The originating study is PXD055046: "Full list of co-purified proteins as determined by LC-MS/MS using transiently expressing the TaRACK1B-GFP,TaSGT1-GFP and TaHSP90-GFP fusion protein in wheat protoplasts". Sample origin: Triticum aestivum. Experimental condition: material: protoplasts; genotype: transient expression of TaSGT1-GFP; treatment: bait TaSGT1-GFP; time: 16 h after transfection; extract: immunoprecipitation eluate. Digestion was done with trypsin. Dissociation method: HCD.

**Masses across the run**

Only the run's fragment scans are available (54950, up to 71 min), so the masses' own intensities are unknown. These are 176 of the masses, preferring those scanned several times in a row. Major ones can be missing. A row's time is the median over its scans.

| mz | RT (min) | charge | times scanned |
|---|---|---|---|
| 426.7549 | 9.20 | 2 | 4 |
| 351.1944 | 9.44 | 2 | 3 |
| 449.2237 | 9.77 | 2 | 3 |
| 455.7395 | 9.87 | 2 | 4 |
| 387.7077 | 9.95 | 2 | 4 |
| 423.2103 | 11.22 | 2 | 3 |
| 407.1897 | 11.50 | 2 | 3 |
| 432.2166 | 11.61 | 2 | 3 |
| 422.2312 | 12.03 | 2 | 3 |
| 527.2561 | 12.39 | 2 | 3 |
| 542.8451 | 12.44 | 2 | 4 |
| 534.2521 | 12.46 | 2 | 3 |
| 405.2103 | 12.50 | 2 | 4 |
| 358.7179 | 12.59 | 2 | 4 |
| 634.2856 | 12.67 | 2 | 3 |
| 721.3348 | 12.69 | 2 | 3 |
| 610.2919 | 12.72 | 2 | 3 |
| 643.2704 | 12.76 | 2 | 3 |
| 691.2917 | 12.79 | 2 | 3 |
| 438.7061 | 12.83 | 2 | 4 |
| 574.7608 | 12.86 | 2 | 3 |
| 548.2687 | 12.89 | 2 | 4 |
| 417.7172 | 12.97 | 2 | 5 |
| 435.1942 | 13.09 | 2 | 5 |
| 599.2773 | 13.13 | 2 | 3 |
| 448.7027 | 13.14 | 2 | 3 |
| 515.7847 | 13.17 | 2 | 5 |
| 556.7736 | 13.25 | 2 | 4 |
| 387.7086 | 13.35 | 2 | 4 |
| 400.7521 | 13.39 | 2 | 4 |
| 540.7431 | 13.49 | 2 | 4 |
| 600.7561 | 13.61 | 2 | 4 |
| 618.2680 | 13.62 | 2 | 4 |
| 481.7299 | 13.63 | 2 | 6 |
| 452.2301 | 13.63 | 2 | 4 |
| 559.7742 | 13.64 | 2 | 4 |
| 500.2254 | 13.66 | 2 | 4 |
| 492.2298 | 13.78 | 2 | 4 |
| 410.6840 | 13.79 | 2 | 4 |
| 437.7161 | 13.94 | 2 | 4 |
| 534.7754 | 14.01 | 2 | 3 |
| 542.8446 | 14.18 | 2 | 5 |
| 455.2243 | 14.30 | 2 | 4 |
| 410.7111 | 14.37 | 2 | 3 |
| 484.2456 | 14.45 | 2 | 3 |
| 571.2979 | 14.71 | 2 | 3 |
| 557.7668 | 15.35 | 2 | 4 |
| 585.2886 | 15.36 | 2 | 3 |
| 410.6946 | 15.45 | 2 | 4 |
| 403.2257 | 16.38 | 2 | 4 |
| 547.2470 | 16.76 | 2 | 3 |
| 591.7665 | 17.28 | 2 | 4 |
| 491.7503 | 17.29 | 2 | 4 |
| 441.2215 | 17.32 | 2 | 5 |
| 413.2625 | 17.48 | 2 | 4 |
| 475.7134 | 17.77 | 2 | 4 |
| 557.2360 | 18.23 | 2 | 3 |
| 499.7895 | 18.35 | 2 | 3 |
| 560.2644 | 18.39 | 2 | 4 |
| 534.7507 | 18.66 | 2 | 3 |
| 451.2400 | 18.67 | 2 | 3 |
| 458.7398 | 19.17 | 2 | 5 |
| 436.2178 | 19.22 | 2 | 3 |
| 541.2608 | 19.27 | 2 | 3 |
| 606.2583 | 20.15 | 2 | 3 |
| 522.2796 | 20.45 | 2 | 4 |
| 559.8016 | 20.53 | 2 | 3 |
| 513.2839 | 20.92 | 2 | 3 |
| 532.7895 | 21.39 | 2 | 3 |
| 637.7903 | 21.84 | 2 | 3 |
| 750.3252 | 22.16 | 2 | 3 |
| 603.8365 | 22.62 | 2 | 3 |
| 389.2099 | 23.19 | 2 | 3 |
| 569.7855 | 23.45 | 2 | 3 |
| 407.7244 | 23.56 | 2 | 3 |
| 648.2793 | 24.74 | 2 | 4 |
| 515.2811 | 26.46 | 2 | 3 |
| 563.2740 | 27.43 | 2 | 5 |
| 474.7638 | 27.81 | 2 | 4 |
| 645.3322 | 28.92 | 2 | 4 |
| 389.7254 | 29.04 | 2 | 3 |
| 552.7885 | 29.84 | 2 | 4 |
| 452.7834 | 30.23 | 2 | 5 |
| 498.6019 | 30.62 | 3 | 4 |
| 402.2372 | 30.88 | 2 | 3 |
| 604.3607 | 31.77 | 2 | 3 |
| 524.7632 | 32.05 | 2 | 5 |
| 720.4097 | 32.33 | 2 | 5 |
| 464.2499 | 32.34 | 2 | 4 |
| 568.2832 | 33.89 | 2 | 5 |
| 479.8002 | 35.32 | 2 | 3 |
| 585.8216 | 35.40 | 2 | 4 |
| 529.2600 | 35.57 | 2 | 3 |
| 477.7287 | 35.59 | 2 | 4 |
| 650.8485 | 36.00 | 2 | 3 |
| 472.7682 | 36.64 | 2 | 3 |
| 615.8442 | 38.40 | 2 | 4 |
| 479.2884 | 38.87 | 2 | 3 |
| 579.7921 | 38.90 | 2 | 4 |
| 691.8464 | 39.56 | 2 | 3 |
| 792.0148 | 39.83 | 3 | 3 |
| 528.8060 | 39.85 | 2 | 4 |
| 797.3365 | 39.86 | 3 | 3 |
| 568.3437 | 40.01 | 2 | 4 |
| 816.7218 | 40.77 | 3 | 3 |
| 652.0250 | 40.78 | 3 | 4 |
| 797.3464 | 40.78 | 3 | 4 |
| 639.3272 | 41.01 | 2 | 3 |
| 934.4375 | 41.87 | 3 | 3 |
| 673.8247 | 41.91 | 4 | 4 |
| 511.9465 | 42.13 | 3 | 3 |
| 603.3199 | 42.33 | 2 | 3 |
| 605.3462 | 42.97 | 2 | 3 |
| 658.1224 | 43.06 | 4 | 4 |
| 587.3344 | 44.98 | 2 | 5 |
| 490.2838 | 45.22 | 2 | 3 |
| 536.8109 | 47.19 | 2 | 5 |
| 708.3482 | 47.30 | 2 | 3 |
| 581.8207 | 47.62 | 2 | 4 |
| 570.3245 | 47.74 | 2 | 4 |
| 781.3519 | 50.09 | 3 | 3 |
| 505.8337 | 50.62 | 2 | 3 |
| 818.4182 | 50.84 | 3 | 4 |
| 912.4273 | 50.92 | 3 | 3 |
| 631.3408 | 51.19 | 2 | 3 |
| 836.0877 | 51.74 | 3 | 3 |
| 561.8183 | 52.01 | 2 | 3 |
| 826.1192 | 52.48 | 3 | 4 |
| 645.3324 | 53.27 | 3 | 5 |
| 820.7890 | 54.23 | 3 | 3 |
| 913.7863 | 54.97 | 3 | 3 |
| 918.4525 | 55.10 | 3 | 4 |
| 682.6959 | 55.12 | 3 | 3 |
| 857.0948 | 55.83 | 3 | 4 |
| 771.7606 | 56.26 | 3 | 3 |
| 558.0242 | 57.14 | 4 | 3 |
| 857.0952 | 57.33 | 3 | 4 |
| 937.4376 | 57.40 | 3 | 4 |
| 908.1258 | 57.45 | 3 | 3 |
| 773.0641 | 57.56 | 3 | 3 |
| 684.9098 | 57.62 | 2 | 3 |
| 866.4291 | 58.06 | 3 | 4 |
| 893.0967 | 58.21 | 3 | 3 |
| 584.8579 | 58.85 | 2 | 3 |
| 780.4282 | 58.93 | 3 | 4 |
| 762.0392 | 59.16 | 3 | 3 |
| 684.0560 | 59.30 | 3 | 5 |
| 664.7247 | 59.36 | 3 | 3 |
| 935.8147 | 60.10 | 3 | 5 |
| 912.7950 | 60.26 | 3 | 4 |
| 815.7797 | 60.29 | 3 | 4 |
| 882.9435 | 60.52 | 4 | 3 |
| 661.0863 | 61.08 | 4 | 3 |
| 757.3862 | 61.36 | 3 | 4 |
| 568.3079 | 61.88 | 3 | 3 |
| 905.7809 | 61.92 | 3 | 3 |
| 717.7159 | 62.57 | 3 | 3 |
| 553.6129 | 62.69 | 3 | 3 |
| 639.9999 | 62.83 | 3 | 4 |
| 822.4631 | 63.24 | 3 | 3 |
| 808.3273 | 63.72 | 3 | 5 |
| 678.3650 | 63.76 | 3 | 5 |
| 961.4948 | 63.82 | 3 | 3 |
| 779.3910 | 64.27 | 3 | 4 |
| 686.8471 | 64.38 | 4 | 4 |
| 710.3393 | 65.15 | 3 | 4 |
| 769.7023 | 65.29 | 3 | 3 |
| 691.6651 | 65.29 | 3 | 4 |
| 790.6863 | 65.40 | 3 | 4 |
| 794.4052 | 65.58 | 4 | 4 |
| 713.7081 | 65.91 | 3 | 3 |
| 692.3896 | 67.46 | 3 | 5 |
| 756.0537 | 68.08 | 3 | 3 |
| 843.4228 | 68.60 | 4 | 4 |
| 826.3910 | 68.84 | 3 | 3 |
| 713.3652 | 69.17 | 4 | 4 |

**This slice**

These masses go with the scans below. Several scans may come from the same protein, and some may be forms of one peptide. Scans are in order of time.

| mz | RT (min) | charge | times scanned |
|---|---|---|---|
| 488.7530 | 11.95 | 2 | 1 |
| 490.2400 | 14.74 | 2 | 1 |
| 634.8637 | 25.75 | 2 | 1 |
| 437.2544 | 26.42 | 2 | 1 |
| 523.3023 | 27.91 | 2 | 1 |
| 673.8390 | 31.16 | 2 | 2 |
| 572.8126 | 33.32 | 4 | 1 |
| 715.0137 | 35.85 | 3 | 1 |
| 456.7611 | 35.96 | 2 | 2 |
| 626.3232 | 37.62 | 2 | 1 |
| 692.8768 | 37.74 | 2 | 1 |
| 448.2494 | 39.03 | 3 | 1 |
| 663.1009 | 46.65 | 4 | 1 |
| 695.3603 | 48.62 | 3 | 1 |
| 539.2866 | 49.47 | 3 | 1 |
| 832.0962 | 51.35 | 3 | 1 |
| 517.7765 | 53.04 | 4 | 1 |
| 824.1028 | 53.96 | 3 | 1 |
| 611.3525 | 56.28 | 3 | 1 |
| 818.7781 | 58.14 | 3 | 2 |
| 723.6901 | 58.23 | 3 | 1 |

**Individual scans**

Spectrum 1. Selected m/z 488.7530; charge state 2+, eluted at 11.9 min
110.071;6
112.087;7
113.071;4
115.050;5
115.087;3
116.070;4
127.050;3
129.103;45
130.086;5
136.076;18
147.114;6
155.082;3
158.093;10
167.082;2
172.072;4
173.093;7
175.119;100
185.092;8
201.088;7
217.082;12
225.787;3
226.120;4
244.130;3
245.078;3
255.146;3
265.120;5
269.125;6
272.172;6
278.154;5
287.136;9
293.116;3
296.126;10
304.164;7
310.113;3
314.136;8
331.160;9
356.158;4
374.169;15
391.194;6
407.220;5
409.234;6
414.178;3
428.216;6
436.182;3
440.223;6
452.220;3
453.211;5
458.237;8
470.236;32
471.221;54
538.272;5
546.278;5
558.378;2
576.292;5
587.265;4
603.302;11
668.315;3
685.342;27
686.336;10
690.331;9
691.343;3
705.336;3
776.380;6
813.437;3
Plausible peptides:
* YKFEHPR (99%)
From: Ribonuclease III domain-containing protein RNC1, chloroplastic (LOC123071133, A0A077RVC1)
Assigned peaks:
mz,ion
175.119,y(1)
272.172,y(2)
409.234,y(3)
538.272,y(4)
685.342,y(5)
813.437,y(6)
407.220,y(6) 2+
705.336,b(5)
158.093,y(1)-NH3
255.146,y(2)-NH3
668.315,y(5)-NH3
414.178,internal FEH
110.071,H immonium
112.087,R-NH3 immonium
136.076,Y immonium

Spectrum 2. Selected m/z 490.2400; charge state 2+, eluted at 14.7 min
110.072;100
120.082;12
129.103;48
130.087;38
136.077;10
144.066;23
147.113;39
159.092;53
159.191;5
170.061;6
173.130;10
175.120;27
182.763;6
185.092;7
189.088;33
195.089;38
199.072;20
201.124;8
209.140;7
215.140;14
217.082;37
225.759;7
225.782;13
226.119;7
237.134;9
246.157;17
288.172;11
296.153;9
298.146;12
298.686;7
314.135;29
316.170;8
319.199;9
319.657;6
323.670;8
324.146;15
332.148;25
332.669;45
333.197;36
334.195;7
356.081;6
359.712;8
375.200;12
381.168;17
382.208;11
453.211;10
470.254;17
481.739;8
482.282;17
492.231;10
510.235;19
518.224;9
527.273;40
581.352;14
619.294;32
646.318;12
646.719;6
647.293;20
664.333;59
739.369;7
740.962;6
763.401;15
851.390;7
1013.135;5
Plausible peptides:
* DHSLGHWK (35%)
From: AAA+ ATPase domain-containing protein (CFC21_020676, A0A9R1E884), if the peptide is right
Assigned peaks:
mz,ion
147.113,y(1)
333.197,y(2)
470.254,y(3)
527.273,y(4)
453.211,b(4)
510.235,b(5)
647.293,b(6)
324.146,b(6) 2+
129.103,y(1)-H2O
130.087,y(1)-NH3
316.170,y(2)-NH3
619.294,a(6)
381.168,internal GHW
110.072,H immonium
159.092,W immonium

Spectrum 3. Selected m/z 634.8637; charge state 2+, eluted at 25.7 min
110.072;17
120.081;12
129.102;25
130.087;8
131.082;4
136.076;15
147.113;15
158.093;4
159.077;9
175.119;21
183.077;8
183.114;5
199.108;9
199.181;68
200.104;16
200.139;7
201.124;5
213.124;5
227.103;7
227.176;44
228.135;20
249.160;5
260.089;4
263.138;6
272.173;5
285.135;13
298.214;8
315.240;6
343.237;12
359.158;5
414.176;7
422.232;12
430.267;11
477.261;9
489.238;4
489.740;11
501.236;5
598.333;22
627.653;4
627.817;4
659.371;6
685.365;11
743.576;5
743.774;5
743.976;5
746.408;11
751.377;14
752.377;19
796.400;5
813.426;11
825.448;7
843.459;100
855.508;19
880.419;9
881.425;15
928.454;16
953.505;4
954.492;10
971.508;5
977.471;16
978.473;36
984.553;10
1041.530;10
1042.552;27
Plausible peptides:
* LIAQPSTQSPVK (99%)
From: AAA+ ATPase domain-containing protein (LOC123066226, A0A3B5Y5W5)
Assigned peaks:
mz,ion
147.113,y(1)
343.237,y(3)
430.267,y(4)
659.371,y(6)
746.408,y(7)
843.459,y(8)
422.232,y(8) 2+
971.508,y(9)
1042.552,y(10)
227.176,b(2)
298.214,b(3)
129.102,y(1)-H2O
130.087,y(1)-NH3
825.448,y(8)-H2O
953.505,y(9)-H2O
954.492,y(9)-NH3
477.261,y(9)-H2O 2+
199.181,a(2)
200.104,internal AQ
501.236,internal PSTQS

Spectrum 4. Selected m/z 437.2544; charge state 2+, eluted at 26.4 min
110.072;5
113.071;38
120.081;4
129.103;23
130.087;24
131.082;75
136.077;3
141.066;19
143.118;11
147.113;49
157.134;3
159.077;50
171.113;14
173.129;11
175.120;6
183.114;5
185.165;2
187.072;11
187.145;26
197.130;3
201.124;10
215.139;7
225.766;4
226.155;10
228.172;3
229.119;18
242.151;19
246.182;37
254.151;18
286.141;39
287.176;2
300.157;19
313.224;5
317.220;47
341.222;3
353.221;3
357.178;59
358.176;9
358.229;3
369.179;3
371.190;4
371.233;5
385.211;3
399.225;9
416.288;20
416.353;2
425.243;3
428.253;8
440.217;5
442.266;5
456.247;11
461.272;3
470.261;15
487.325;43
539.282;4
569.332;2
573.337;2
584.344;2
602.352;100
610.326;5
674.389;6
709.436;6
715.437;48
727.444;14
Plausible peptides:
* GTLDAVAVK (99%)
From: Small ribosomal subunit protein uS12cz/uS12cy (rps12-A, P24066)
Assigned peaks:
mz,ion
147.113,y(1)
246.182,y(2)
317.220,y(3)
416.288,y(4)
487.325,y(5)
602.352,y(6)
715.437,y(7)
159.077,b(2)
129.103,y(1)-H2O
130.087,y(1)-NH3
228.172,y(2)-H2O
584.344,y(6)-H2O
141.066,b(2)-H2O
254.151,b(3)-H2O
369.179,b(4)-H2O
440.217,b(5)-H2O
539.282,b(6)-H2O
610.326,b(7)-H2O
131.082,a(2)
428.253,prec-H2O 2+
143.118,internal AV-CO
171.113,internal AV
187.072,internal DA
187.145,internal TL-CO
197.130,internal TL-H2O
201.124,internal LD-CO
215.139,internal TL
229.119,internal LD
242.151,internal AVA
286.141,internal DAV
300.157,internal LDA
341.222,internal AVAV
357.178,internal DAVA
399.225,internal LDAV

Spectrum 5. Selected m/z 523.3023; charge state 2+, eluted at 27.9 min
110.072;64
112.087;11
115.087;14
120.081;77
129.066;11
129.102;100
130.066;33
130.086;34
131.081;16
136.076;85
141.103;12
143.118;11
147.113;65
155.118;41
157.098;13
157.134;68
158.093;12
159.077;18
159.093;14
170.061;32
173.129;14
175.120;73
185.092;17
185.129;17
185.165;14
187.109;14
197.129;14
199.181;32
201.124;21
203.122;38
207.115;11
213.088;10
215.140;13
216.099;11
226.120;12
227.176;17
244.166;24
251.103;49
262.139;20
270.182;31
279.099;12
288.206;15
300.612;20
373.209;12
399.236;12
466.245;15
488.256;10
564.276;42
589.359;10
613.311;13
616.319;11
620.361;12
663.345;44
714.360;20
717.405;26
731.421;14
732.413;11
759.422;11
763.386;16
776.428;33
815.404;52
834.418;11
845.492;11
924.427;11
Plausible peptides:
* GVILVSTSNR (99%)
From: AAA+ ATPase domain-containing protein (LOC123066226, A0A3B5Y5W5)
Assigned peaks:
mz,ion
175.120,y(1)
564.276,y(5)
663.345,y(6)
776.428,y(7)
157.098,b(2)
270.182,b(3)
158.093,y(1)-NH3
129.102,a(2)
112.087,R-NH3 immonium

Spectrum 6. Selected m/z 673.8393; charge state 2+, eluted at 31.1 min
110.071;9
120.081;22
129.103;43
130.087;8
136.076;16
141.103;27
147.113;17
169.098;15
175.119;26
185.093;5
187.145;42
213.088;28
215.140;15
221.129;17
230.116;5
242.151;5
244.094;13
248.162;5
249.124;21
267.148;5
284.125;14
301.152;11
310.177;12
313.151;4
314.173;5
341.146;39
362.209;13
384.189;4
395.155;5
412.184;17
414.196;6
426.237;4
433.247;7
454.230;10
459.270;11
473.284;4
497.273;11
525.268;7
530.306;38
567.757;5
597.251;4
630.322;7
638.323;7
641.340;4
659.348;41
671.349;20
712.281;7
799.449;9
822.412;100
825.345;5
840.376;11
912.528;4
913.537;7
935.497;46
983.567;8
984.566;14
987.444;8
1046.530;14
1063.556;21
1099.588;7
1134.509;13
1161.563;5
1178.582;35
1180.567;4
Plausible peptides:
* APDQLYEGGLQR (99%)
From: AAA+ ATPase domain-containing protein (LOC123066226, A0A3B5Y5W5)
Assigned peaks:
mz,ion
175.119,y(1)
473.284,y(4)
530.306,y(5)
659.348,y(6)
822.412,y(7)
935.497,y(8)
1063.556,y(9)
1178.582,y(10)
638.323,y(11) 2+
169.098,b(2)
284.125,b(3)
412.184,b(4)
525.268,b(5)
641.340,y(6)-H2O
1046.530,y(9)-NH3
1161.563,y(10)-NH3
395.155,b(4)-NH3
141.103,a(2)
384.189,a(4)
497.273,a(5)
185.093,internal PD-CO
213.088,internal PD
242.151,internal QL
244.094,internal DQ
341.146,internal PDQ
454.230,internal PDQL
136.076,Y immonium

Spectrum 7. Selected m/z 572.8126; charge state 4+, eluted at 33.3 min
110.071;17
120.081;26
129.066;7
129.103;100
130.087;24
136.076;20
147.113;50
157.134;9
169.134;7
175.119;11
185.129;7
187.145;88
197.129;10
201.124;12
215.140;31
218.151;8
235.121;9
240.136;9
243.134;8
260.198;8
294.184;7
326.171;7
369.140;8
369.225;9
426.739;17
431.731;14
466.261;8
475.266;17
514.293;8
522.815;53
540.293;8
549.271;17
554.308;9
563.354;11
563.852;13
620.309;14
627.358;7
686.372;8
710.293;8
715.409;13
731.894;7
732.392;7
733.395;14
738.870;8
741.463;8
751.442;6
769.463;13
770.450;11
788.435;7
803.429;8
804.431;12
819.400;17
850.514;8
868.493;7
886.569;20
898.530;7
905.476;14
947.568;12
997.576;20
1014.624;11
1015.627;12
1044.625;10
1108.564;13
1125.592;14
Plausible peptides:
* TIQEQLLLERDPHGNVQVAK (90%)
From: Pyrophosphate--fructose 6-phosphate 1-phosphotransferase subunit beta (LOC123149506, A0A1D6D1Q3)
Assigned peaks:
mz,ion
147.113,y(1)
218.151,y(2)
715.409,y(7)
426.739,y(8) 2+
475.266,y(9) 2+
731.894,y(13) 2+
788.435,y(14) 2+
215.140,b(2)
129.103,y(1)-H2O
130.087,y(1)-NH3
201.124,y(2)-NH3
197.129,b(2)-H2O
326.171,b(3)-NH3
187.145,a(2)
110.071,H immonium
732.392,y(13) 2+ iso1

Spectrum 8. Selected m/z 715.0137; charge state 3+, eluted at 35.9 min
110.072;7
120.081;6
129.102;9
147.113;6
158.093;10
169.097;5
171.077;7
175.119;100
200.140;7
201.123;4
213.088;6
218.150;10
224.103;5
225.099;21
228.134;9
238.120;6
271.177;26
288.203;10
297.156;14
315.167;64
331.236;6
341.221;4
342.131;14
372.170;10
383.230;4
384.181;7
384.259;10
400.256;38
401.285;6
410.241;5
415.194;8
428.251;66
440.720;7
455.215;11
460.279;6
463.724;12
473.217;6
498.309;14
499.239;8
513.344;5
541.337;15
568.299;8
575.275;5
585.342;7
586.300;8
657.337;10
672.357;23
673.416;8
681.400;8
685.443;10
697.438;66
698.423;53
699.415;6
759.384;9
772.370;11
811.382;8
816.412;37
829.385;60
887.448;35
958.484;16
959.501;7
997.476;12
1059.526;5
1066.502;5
Plausible peptides:
* SHFTLADGPASTAAGSPDEIAK (99%)
From: Pyrophosphate--fructose 6-phosphate 1-phosphotransferase subunit beta (LOC123149506, A0A1D6D1Q3)
Assigned peaks:
mz,ion
147.113,y(1)
218.150,y(2)
331.236,y(3)
460.279,y(4)
672.357,y(6)
759.384,y(7)
816.412,y(8)
887.448,y(9)
958.484,y(10)
1059.526,y(11)
225.099,b(2)
372.170,b(3)
473.217,b(4)
586.300,b(5)
657.337,b(6)
772.370,b(7)
829.385,b(8)
415.194,b(8) 2+
463.724,b(9) 2+
997.476,b(10)
499.239,b(10) 2+
129.102,y(1)-H2O
200.140,y(2)-H2O
201.123,y(2)-NH3
811.382,b(8)-H2O
1066.502,b(11)-H2O
342.131,internal PDE
455.215,internal PDEI
110.072,H immonium
120.081,F immonium

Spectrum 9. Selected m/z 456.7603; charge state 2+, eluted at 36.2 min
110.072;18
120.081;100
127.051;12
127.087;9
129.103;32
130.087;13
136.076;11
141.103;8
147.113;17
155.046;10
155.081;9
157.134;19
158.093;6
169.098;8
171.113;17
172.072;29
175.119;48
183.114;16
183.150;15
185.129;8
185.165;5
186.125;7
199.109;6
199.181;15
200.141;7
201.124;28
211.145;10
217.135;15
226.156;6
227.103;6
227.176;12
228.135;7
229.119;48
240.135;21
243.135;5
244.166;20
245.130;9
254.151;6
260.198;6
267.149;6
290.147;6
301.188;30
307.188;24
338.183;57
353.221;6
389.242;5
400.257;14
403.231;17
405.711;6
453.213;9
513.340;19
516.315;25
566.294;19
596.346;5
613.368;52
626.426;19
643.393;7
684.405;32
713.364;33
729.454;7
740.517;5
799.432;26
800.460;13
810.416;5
Plausible peptides:
* LDAPLIDR (99%)
From: Tryptophan--tRNA ligase, cytoplasmic (CFC21_070482, A0A9R1KRW1)
Assigned peaks:
mz,ion
175.119,y(1)
290.147,y(2)
403.231,y(3)
516.315,y(4)
613.368,y(5)
307.188,y(5) 2+
684.405,y(6)
799.432,y(7)
229.119,b(2)
158.093,y(1)-NH3
596.346,y(5)-NH3
201.124,a(2)

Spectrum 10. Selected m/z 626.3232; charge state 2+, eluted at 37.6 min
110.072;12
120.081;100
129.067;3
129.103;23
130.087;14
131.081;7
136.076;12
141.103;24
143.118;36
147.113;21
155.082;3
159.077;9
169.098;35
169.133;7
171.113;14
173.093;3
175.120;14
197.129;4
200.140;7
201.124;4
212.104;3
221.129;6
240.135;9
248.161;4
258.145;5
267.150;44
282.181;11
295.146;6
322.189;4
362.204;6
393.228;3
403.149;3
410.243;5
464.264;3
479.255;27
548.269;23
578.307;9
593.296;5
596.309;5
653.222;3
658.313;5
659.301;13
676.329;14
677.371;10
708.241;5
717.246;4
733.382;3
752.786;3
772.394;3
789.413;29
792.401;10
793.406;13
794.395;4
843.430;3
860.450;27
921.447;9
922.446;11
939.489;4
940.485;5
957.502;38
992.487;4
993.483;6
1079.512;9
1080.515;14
Plausible peptides:
* FFPALQGENTK (99%)
From: Tryptophan--tRNA ligase, cytoplasmic (CFC21_070482, A0A9R1KRW1)
Assigned peaks:
mz,ion
147.113,y(1)
248.161,y(2)
362.204,y(3)
548.269,y(5)
676.329,y(6)
789.413,y(7)
860.450,y(8)
957.502,y(9)
479.255,y(9) 2+
295.146,b(2)
129.103,y(1)-H2O
130.087,y(1)-NH3
658.313,y(6)-H2O
659.301,y(6)-NH3
843.430,y(8)-NH3
939.489,y(9)-H2O
940.485,y(9)-NH3
267.150,a(2)
141.103,internal PA-CO
169.098,internal PA
282.181,internal PAL
410.243,internal PALQ
596.309,internal PALQGE
120.081,F immonium
Probable second peptide in the scan: GISAEDVNAAFR (2+, m/z 625.31): b(2) 171.113, y(1) 175.120, b(3) 258.145, y(2) 322.189, y(3) 393.228, y(4) 464.264, y(5) 578.307, y(6) 677.371, y(7) 792.401, y(8) 921.447, y(9) 992.487, y(10) 1079.512

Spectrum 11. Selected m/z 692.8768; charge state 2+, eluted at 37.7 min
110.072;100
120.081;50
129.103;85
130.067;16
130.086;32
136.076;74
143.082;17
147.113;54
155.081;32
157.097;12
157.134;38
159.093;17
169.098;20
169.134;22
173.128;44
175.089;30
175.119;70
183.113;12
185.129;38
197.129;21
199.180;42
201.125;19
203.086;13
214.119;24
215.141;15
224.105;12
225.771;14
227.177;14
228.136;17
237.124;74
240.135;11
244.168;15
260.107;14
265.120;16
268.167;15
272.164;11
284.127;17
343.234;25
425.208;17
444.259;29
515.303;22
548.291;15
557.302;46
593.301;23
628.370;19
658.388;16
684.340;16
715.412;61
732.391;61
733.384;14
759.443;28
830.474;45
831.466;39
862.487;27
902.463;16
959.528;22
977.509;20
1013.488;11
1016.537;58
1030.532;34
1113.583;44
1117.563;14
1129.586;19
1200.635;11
Plausible peptides:
* ALSPGEATEQIIR (99%)
From: Symplekin (LOC123070494, A0A077RUG5)
Assigned peaks:
mz,ion
175.119,y(1)
658.388,y(5)
759.443,y(6)
830.474,y(7)
959.528,y(8)
1016.537,y(9)
1113.583,y(10)
557.302,y(10) 2+
1200.635,y(11)
185.129,b(2)
272.164,b(3)
548.291,y(10)-H2O 2+
157.134,a(2)
244.168,a(3)
284.127,internal PGE

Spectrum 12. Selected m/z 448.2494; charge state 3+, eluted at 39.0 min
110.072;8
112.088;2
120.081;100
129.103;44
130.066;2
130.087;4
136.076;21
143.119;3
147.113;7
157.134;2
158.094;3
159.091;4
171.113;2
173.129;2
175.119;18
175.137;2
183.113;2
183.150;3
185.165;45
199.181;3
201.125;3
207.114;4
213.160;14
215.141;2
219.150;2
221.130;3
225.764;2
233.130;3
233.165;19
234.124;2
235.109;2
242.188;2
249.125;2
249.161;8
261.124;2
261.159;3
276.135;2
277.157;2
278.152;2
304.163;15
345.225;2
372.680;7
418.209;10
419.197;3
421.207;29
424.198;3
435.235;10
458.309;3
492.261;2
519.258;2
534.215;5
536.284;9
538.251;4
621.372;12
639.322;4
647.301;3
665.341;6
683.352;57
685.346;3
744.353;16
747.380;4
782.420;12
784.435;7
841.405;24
Plausible peptides:
* FILKPPLDDER (99%)
From: Ribonuclease III domain-containing protein RNC1, chloroplastic (LOC123071133, A0A077RVC1)
Assigned peaks:
mz,ion
175.119,y(1)
304.163,y(2)
534.215,y(4)
647.301,y(5)
744.353,y(6)
372.680,y(6) 2+
841.405,y(7)
421.207,y(7) 2+
261.159,b(2)
158.094,y(1)-NH3
233.165,a(2)
538.251,internal PPLDD
112.088,R-NH3 immonium
120.081,F immonium

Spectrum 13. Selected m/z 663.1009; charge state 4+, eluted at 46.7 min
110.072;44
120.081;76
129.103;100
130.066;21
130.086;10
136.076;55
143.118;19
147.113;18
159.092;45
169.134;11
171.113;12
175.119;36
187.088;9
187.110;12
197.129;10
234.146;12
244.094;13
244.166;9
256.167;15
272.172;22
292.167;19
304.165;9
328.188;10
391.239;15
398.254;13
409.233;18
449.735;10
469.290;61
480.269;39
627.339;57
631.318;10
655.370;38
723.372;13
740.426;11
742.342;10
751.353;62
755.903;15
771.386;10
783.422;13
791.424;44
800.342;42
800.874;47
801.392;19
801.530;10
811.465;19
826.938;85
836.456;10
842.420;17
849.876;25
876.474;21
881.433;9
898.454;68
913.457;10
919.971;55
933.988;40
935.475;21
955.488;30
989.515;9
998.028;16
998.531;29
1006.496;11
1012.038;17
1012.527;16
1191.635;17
Plausible peptides:
* RQLAWQDVAAYRPPADALFAHPR (99%)
From: Ribonuclease III domain-containing protein RNC1, chloroplastic (LOC123071133, A0A077RVC1)
Assigned peaks:
mz,ion
175.119,y(1)
272.172,y(2)
409.233,y(3)
480.269,y(4)
627.339,y(5)
740.426,y(6)
811.465,y(7)
1191.635,y(11)
755.903,y(13) 2+
791.424,y(14) 2+
876.474,y(16) 2+
933.988,y(17) 2+
998.028,y(18) 2+
398.254,b(3)
469.290,b(4)
655.370,b(5)
328.188,b(5) 2+
783.422,b(6)
898.454,b(7)
449.735,b(7) 2+
826.938,b(14) 2+
919.971,b(16) 2+
955.488,b(17) 2+
1012.038,b(18) 2+
989.515,y(18)-NH3 2+
881.433,b(7)-NH3
143.118,internal VA-CO
171.113,internal VA
244.094,internal QD
110.072,H immonium
120.081,F immonium
136.076,Y immonium
159.092,W immonium
998.531,y(18) 2+ iso1

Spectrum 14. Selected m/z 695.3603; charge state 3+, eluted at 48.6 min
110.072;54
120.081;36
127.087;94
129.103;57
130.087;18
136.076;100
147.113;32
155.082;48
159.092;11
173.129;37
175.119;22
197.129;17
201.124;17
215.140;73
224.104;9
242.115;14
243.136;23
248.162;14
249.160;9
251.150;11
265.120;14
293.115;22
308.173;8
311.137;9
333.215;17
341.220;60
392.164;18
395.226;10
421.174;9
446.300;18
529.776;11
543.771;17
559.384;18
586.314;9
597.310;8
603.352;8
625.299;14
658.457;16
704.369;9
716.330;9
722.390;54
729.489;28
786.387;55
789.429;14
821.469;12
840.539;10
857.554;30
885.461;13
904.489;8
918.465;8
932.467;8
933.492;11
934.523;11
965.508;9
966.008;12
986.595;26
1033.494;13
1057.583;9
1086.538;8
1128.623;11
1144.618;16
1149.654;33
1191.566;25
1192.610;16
Plausible peptides:
* GPSSEALHLGHLVPFM[+15.9949]FTK (99%)
From: Tryptophan--tRNA ligase, cytoplasmic (CFC21_070482, A0A9R1KRW1)
Assigned peaks:
mz,ion
147.113,y(1)
248.162,y(2)
395.226,y(3)
786.387,y(6)
885.461,y(7)
1192.610,y(10)
965.508,y(17) 2+
155.082,b(2)
242.115,b(3)
1086.538,b(11)
543.771,b(11) 2+
129.103,y(1)-H2O
130.087,y(1)-NH3
722.390,y(6)-CH4SO
1128.623,y(10)-CH4SO
224.104,b(3)-H2O
311.137,b(4)-H2O
127.087,a(2)
308.173,internal HLG
392.164,internal PFM[+15.9949]
110.072,H immonium
120.081,F immonium
966.008,y(17) 2+ iso1

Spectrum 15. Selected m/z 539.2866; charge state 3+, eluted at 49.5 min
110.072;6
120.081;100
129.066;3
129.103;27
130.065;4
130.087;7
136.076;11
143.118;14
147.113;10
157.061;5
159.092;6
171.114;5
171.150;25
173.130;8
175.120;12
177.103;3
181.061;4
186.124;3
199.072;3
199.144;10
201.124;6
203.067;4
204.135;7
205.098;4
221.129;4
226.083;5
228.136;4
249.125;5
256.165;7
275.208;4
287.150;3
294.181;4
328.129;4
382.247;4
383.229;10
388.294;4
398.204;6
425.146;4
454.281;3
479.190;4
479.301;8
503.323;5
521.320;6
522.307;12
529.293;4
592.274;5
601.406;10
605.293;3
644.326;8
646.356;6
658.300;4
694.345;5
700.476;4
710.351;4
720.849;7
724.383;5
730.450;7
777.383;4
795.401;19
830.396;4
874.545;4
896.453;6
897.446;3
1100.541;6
Plausible peptides:
* VVGIFGFTPEDHIGK (99%)
From: Tryptophan--tRNA ligase, cytoplasmic (CFC21_070482, A0A9R1KRW1)
Assigned peaks:
mz,ion
147.113,y(1)
204.135,y(2)
454.281,y(4)
795.401,y(7)
398.204,y(7) 2+
896.453,y(8)
1100.541,y(10)
199.144,b(2)
256.165,b(3)
129.103,y(1)-H2O
130.087,y(1)-NH3
186.124,y(2)-H2O
777.383,y(7)-H2O
171.150,a(2)
143.118,internal GI-CO
171.114,internal GI
177.103,internal FG-CO
205.098,internal FG
221.129,internal FT-CO
249.125,internal FT
479.190,internal PEDH
592.274,internal PEDHI
110.072,H immonium
120.081,F immonium

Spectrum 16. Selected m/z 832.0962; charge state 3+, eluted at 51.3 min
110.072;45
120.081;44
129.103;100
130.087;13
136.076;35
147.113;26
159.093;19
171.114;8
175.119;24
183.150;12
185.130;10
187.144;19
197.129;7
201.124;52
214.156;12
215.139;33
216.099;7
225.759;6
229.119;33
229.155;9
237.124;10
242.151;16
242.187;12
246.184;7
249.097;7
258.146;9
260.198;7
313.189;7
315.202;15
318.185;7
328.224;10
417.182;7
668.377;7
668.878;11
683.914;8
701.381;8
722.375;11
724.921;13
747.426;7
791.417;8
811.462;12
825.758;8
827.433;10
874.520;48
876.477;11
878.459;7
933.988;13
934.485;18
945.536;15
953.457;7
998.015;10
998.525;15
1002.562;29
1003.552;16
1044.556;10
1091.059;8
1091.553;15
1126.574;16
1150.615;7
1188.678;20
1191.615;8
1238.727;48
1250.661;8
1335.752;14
Plausible peptides:
* QLAWQDVAAYRPPADALFAHPR selected as M+1 (90%)
From: Ribonuclease III domain-containing protein RNC1, chloroplastic (LOC123071133, A0A077RVC1)
Assigned peaks:
mz,ion
175.119,y(1)
811.462,y(7)
1191.615,y(11)
791.417,y(14) 2+
876.477,y(16) 2+
998.015,y(18) 2+
1091.059,y(19) 2+
1126.574,y(20) 2+
242.151,b(2)
313.189,b(3)
933.988,b(17) 2+
998.525,b(18)-H2O 2+
214.156,a(2)
825.758,prec-H2O 3+
110.072,H immonium
120.081,F immonium
136.076,Y immonium
159.093,W immonium
934.485,b(17) 2+ iso1
1091.553,y(19) 2+ iso1

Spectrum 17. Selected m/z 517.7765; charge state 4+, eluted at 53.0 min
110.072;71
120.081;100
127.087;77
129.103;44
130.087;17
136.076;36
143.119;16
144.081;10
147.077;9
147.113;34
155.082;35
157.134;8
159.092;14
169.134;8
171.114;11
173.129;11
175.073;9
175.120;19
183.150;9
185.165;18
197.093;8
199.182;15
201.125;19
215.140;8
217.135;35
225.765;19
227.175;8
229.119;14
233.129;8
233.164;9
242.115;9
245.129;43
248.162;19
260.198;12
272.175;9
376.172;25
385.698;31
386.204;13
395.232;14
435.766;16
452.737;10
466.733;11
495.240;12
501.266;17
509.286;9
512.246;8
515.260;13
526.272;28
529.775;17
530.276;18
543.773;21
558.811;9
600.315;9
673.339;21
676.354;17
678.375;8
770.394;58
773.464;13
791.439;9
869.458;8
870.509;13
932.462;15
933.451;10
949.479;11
Compared with scan 14, this peptide measures about 15.98 Da lighter. The peaks in common include that scan's b(2), b(3), b(11) 2+, y(1), y(2) and y(3). Shifted by that mass: scan 14's y(6) to 770.394.
Plausible peptides:
* GPSSEALHLGHLVPFMFTK (90%)
From: Tryptophan--tRNA ligase, cytoplasmic (CFC21_070482, A0A9R1KRW1)
Assigned peaks:
mz,ion
147.113,y(1)
248.162,y(2)
395.232,y(3)
526.272,y(4)
673.339,y(5)
770.394,y(6)
385.698,y(6) 2+
869.458,y(7)
155.082,b(2)
242.115,b(3)
949.479,b(10)
543.773,b(11) 2+
600.315,b(12) 2+
129.103,y(1)-H2O
130.087,y(1)-NH3
127.087,a(2)
143.119,internal LG-CO
147.077,internal SS-CO
171.114,internal LG
175.073,internal SS
217.135,internal PF-CO
245.129,internal PF
376.172,internal PFM
110.072,H immonium
120.081,F immonium

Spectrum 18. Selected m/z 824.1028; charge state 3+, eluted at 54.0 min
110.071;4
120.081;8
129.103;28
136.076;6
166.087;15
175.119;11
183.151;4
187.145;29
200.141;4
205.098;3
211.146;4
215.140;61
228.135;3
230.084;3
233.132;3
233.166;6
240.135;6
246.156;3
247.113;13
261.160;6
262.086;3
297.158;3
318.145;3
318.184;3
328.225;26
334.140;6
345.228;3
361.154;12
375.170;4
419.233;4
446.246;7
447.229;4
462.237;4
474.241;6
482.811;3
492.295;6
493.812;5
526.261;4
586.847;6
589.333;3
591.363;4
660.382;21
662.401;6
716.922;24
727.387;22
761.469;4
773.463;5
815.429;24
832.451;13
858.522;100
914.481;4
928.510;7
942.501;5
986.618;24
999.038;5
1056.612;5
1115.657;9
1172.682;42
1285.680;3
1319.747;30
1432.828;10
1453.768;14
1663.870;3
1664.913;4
Plausible peptides:
* VM[+15.9949]NILGYPLPANDKIPEITEAR (99%)
From: Ribonuclease III domain-containing protein RNC1, chloroplastic (LOC123071133, A0A077RVC1)
Assigned peaks:
mz,ion
175.119,y(1)
246.156,y(2)
589.333,y(5)
815.429,y(7)
928.510,y(8)
1056.612,y(9)
1285.680,y(11)
1453.768,y(13)
727.387,y(13) 2+
832.451,y(15) 2+
942.501,y(17) 2+
999.038,y(18) 2+
247.113,b(2)
361.154,b(3)
474.241,b(4)
297.158,b(3)-CH4SO
446.246,a(4)
318.145,internal GYP
375.170,internal M[+15.9949]NI
526.261,internal PANDK
136.076,Y immonium

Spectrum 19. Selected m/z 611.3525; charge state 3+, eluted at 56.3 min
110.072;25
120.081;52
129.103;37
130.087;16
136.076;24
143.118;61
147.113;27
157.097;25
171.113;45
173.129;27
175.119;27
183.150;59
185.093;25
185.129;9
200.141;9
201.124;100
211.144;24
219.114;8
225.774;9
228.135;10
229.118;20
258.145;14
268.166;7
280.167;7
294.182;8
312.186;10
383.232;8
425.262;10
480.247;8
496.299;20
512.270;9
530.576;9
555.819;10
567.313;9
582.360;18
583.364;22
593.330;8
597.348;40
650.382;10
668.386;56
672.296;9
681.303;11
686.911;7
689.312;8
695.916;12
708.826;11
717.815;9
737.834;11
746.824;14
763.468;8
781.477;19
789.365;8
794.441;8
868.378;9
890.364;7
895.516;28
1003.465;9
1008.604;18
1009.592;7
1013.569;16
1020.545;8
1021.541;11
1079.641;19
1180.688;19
Plausible peptides:
* GLSPSPLTALNIATALHR (99%)
From: RAP domain-containing protein (LOC123068747, A0A9R1FF65)
Assigned peaks:
mz,ion
175.119,y(1)
425.262,y(3)
496.299,y(4)
597.348,y(5)
668.386,y(6)
781.477,y(7)
895.516,y(8)
1008.604,y(9)
1079.641,y(10)
1180.688,y(11)
695.916,y(13) 2+
171.113,b(2)
258.145,b(3)
650.382,y(6)-H2O
763.468,y(7)-H2O
686.911,y(13)-H2O 2+
143.118,a(2)
383.232,internal PLTA
567.313,internal PSPLTA
110.072,H immonium

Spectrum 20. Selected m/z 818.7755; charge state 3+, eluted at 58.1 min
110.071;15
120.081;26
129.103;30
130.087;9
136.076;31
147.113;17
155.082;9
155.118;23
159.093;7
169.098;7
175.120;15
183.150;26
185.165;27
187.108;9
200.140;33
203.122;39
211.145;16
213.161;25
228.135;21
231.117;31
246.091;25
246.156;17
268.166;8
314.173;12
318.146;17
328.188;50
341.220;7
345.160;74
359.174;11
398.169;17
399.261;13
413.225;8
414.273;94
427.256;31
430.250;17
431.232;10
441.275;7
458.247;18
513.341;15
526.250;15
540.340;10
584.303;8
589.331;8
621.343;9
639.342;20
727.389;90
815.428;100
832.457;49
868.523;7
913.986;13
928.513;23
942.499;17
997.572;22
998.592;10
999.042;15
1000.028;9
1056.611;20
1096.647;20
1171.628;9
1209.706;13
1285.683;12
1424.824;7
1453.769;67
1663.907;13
Relative to scan 18, this peptide measures about 15.98 Da lighter. Shared peaks include that scan's y(8), y(9), y(11), y(13), y(13) 2+, y(15) 2+, y(17) 2+ and y(18) 2+.
Plausible peptides:
* VMNILGYPLPANDKIPEITEAR (99%)
From: Ribonuclease III domain-containing protein RNC1, chloroplastic (LOC123071133, A0A077RVC1)
Assigned peaks:
mz,ion
175.120,y(1)
246.156,y(2)
589.331,y(5)
815.428,y(7)
928.513,y(8)
1056.611,y(9)
1171.628,y(10)
1285.683,y(11)
1453.769,y(13)
727.389,y(13) 2+
1663.907,y(15)
832.457,y(15) 2+
913.986,y(16) 2+
942.499,y(17) 2+
999.042,y(18) 2+
231.117,b(2)
345.160,b(3)
458.247,b(4)
203.122,a(2)
430.250,a(4)
169.098,internal PA
183.150,internal PL-CO
200.140,internal NI-CO
211.145,internal PL
228.135,internal NI
246.091,internal MN
318.146,internal GYP
341.220,internal NIL
359.174,internal MNI
398.169,internal PAND
431.232,internal LGYP
136.076,Y immonium

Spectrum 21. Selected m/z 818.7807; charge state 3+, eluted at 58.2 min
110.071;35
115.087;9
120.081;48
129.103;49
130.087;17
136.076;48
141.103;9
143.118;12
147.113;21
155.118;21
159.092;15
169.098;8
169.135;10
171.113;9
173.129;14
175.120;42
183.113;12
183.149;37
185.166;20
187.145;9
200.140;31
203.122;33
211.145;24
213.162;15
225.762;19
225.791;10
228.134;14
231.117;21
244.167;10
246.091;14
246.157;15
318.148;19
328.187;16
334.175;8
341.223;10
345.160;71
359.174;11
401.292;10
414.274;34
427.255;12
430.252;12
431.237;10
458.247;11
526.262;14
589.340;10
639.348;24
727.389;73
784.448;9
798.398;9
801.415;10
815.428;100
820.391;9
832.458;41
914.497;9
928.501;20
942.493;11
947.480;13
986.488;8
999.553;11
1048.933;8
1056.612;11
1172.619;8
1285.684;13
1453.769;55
Same precursor as scan 20 and at about the same time. Shared peaks include scan 20's y(2), y(7), y(9), y(11), y(13), y(13) 2+, y(15) 2+ and y(17) 2+.
Plausible peptides:
* VMNILGYPLPANDKIPEITEAR (90%)
From: Ribonuclease III domain-containing protein RNC1, chloroplastic (LOC123071133, A0A077RVC1)
Assigned peaks:
mz,ion
175.120,y(1)
246.157,y(2)
815.428,y(7)
1056.612,y(9)
1285.684,y(11)
1453.769,y(13)
727.389,y(13) 2+
832.458,y(15) 2+
942.493,y(17) 2+
231.117,b(2)
345.160,b(3)
458.247,b(4)
798.398,y(7)-NH3
203.122,a(2)
430.252,a(4)
141.103,internal PA-CO
143.118,internal LG-CO
169.098,internal PA
171.113,internal LG
183.149,internal PL-CO
200.140,internal NI-CO
211.145,internal PL
228.134,internal NI
246.091,internal MN
318.148,internal GYP
334.175,internal LGY
341.223,internal NIL
359.174,internal MNI
526.262,internal PANDK
639.348,internal PANDKI
136.076,Y immonium

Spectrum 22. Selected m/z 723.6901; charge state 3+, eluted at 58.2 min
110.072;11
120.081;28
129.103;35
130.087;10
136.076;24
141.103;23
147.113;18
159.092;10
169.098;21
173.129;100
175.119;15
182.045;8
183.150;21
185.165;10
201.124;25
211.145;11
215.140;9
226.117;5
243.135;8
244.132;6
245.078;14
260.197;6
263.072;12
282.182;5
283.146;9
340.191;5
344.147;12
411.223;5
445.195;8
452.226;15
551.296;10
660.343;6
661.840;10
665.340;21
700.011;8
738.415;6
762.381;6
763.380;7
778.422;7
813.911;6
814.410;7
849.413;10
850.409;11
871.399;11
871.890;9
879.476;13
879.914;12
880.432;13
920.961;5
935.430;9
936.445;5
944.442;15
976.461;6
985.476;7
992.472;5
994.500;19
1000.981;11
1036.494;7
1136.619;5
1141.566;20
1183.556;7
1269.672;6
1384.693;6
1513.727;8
Plausible peptides:
* APLESYADIGGLDAQIQEIK plus a potassium ion in place of a proton (+37.956 Da), site not determined (40%)
From: AAA+ ATPase domain-containing protein (LOC123085620, A0A3B6HQI0), if the peptide is right
Assigned peaks:
mz,ion
147.113,y(1)
260.197,y(2)
661.840,y(12) 2+
879.914,y(16) 2+
944.442,y(17) 2+
1000.981,y(18) 2+
700.011,y(19) 3+
169.098,b(2)
282.182,b(3)
411.223,b(4)
129.103,y(1)-H2O
130.087,y(1)-NH3
871.399,y(16)-NH3 2+
935.430,y(17)-H2O 2+
992.472,y(18)-NH3 2+
141.103,a(2)
136.076,Y immonium

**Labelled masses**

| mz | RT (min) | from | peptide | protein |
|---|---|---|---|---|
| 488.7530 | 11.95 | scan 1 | YKFEHPR | Ribonuclease III domain-containing protein RNC1, chloroplastic (A0A077RVC1) |
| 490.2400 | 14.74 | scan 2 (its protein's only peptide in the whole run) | DHSLGHWK (only a guess) | AAA+ ATPase domain-containing protein (A0A9R1E884), if the peptide is right (rests on one peptide) |
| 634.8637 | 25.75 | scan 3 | LIAQPSTQSPVK | AAA+ ATPase domain-containing protein (A0A3B5Y5W5) |
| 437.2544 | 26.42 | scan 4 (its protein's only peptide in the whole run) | GTLDAVAVK | rps12-A (rests on one peptide) |
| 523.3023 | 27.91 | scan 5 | GVILVSTSNR | AAA+ ATPase domain-containing protein (A0A3B5Y5W5) |
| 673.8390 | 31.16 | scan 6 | APDQLYEGGLQR | AAA+ ATPase domain-containing protein (A0A3B5Y5W5) |
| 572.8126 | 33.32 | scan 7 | TIQEQLLLERDPHGNVQVAK | Pyrophosphate--fructose 6-phosphate 1-phosphotransferase subunit beta (A0A1D6D1Q3) |
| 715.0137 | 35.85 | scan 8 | SHFTLADGPASTAAGSPDEIAK | Pyrophosphate--fructose 6-phosphate 1-phosphotransferase subunit beta (A0A1D6D1Q3) |
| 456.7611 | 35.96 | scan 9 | LDAPLIDR | Tryptophan--tRNA ligase, cytoplasmic (A0A9R1KRW1) |
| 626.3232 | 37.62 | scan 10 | FFPALQGENTK | Tryptophan--tRNA ligase, cytoplasmic (A0A9R1KRW1) |
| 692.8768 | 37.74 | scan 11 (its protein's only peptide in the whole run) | ALSPGEATEQIIR | Symplekin (A0A077RUG5) (rests on one peptide) |
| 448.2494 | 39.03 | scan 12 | FILKPPLDDER | Ribonuclease III domain-containing protein RNC1, chloroplastic (A0A077RVC1) |
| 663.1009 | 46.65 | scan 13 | RQLAWQDVAAYRPPADALFAHPR | Ribonuclease III domain-containing protein RNC1, chloroplastic (A0A077RVC1) |
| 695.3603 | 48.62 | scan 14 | GPSSEALHLGHLVPFM[+15.9949]FTK | Tryptophan--tRNA ligase, cytoplasmic (A0A9R1KRW1) |
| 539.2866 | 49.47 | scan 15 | VVGIFGFTPEDHIGK | Tryptophan--tRNA ligase, cytoplasmic (A0A9R1KRW1) |
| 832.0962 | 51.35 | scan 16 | QLAWQDVAAYRPPADALFAHPR selected as M+1 | Ribonuclease III domain-containing protein RNC1, chloroplastic (A0A077RVC1) |
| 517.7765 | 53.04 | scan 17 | GPSSEALHLGHLVPFMFTK | Tryptophan--tRNA ligase, cytoplasmic (A0A9R1KRW1) |
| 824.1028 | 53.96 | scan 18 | VM[+15.9949]NILGYPLPANDKIPEITEAR | Ribonuclease III domain-containing protein RNC1, chloroplastic (A0A077RVC1) |
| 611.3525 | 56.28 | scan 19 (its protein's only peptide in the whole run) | GLSPSPLTALNIATALHR | RAP domain-containing protein (A0A9R1FF65) (rests on one peptide) |
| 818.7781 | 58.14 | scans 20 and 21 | VMNILGYPLPANDKIPEITEAR | Ribonuclease III domain-containing protein RNC1, chloroplastic (A0A077RVC1) |
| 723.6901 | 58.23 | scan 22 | APLESYADIGGLDAQIQEIK plus a potassium ion in place of a proton (+37.956 Da), site not determined (only a guess) | AAA+ ATPase domain-containing protein (A0A3B6HQI0), if the peptide is right |

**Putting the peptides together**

- Scans 1, 12, 13, 16, 18, 20 and 21: 5 peptides of Ribonuclease III domain-containing protein RNC1, chloroplastic (LOC123071133, A0A077RVC1). These scans cover residues 77-87, 315-337, 363-384 and 402-408 of its 527 residues.
- Scans 3, 5 and 6: 3 peptides of AAA+ ATPase domain-containing protein (LOC123066226, A0A3B5Y5W5). These scans cover residues 148-159 and 255-276 of its 504 residues.
- Scans 7 and 8: 2 peptides of Pyrophosphate--fructose 6-phosphate 1-phosphotransferase subunit beta (LOC123149506, A0A1D6D1Q3). These scans cover residues 43-64 and 377-396 of its 560 residues.
- Scans 9, 10, 14, 15 and 17: 4 peptides of Tryptophan--tRNA ligase, cytoplasmic (CFC21_070482, A0A9R1KRW1). These scans cover residues 44-51, 95-113, 193-207 and 269-279 of its 401 residues.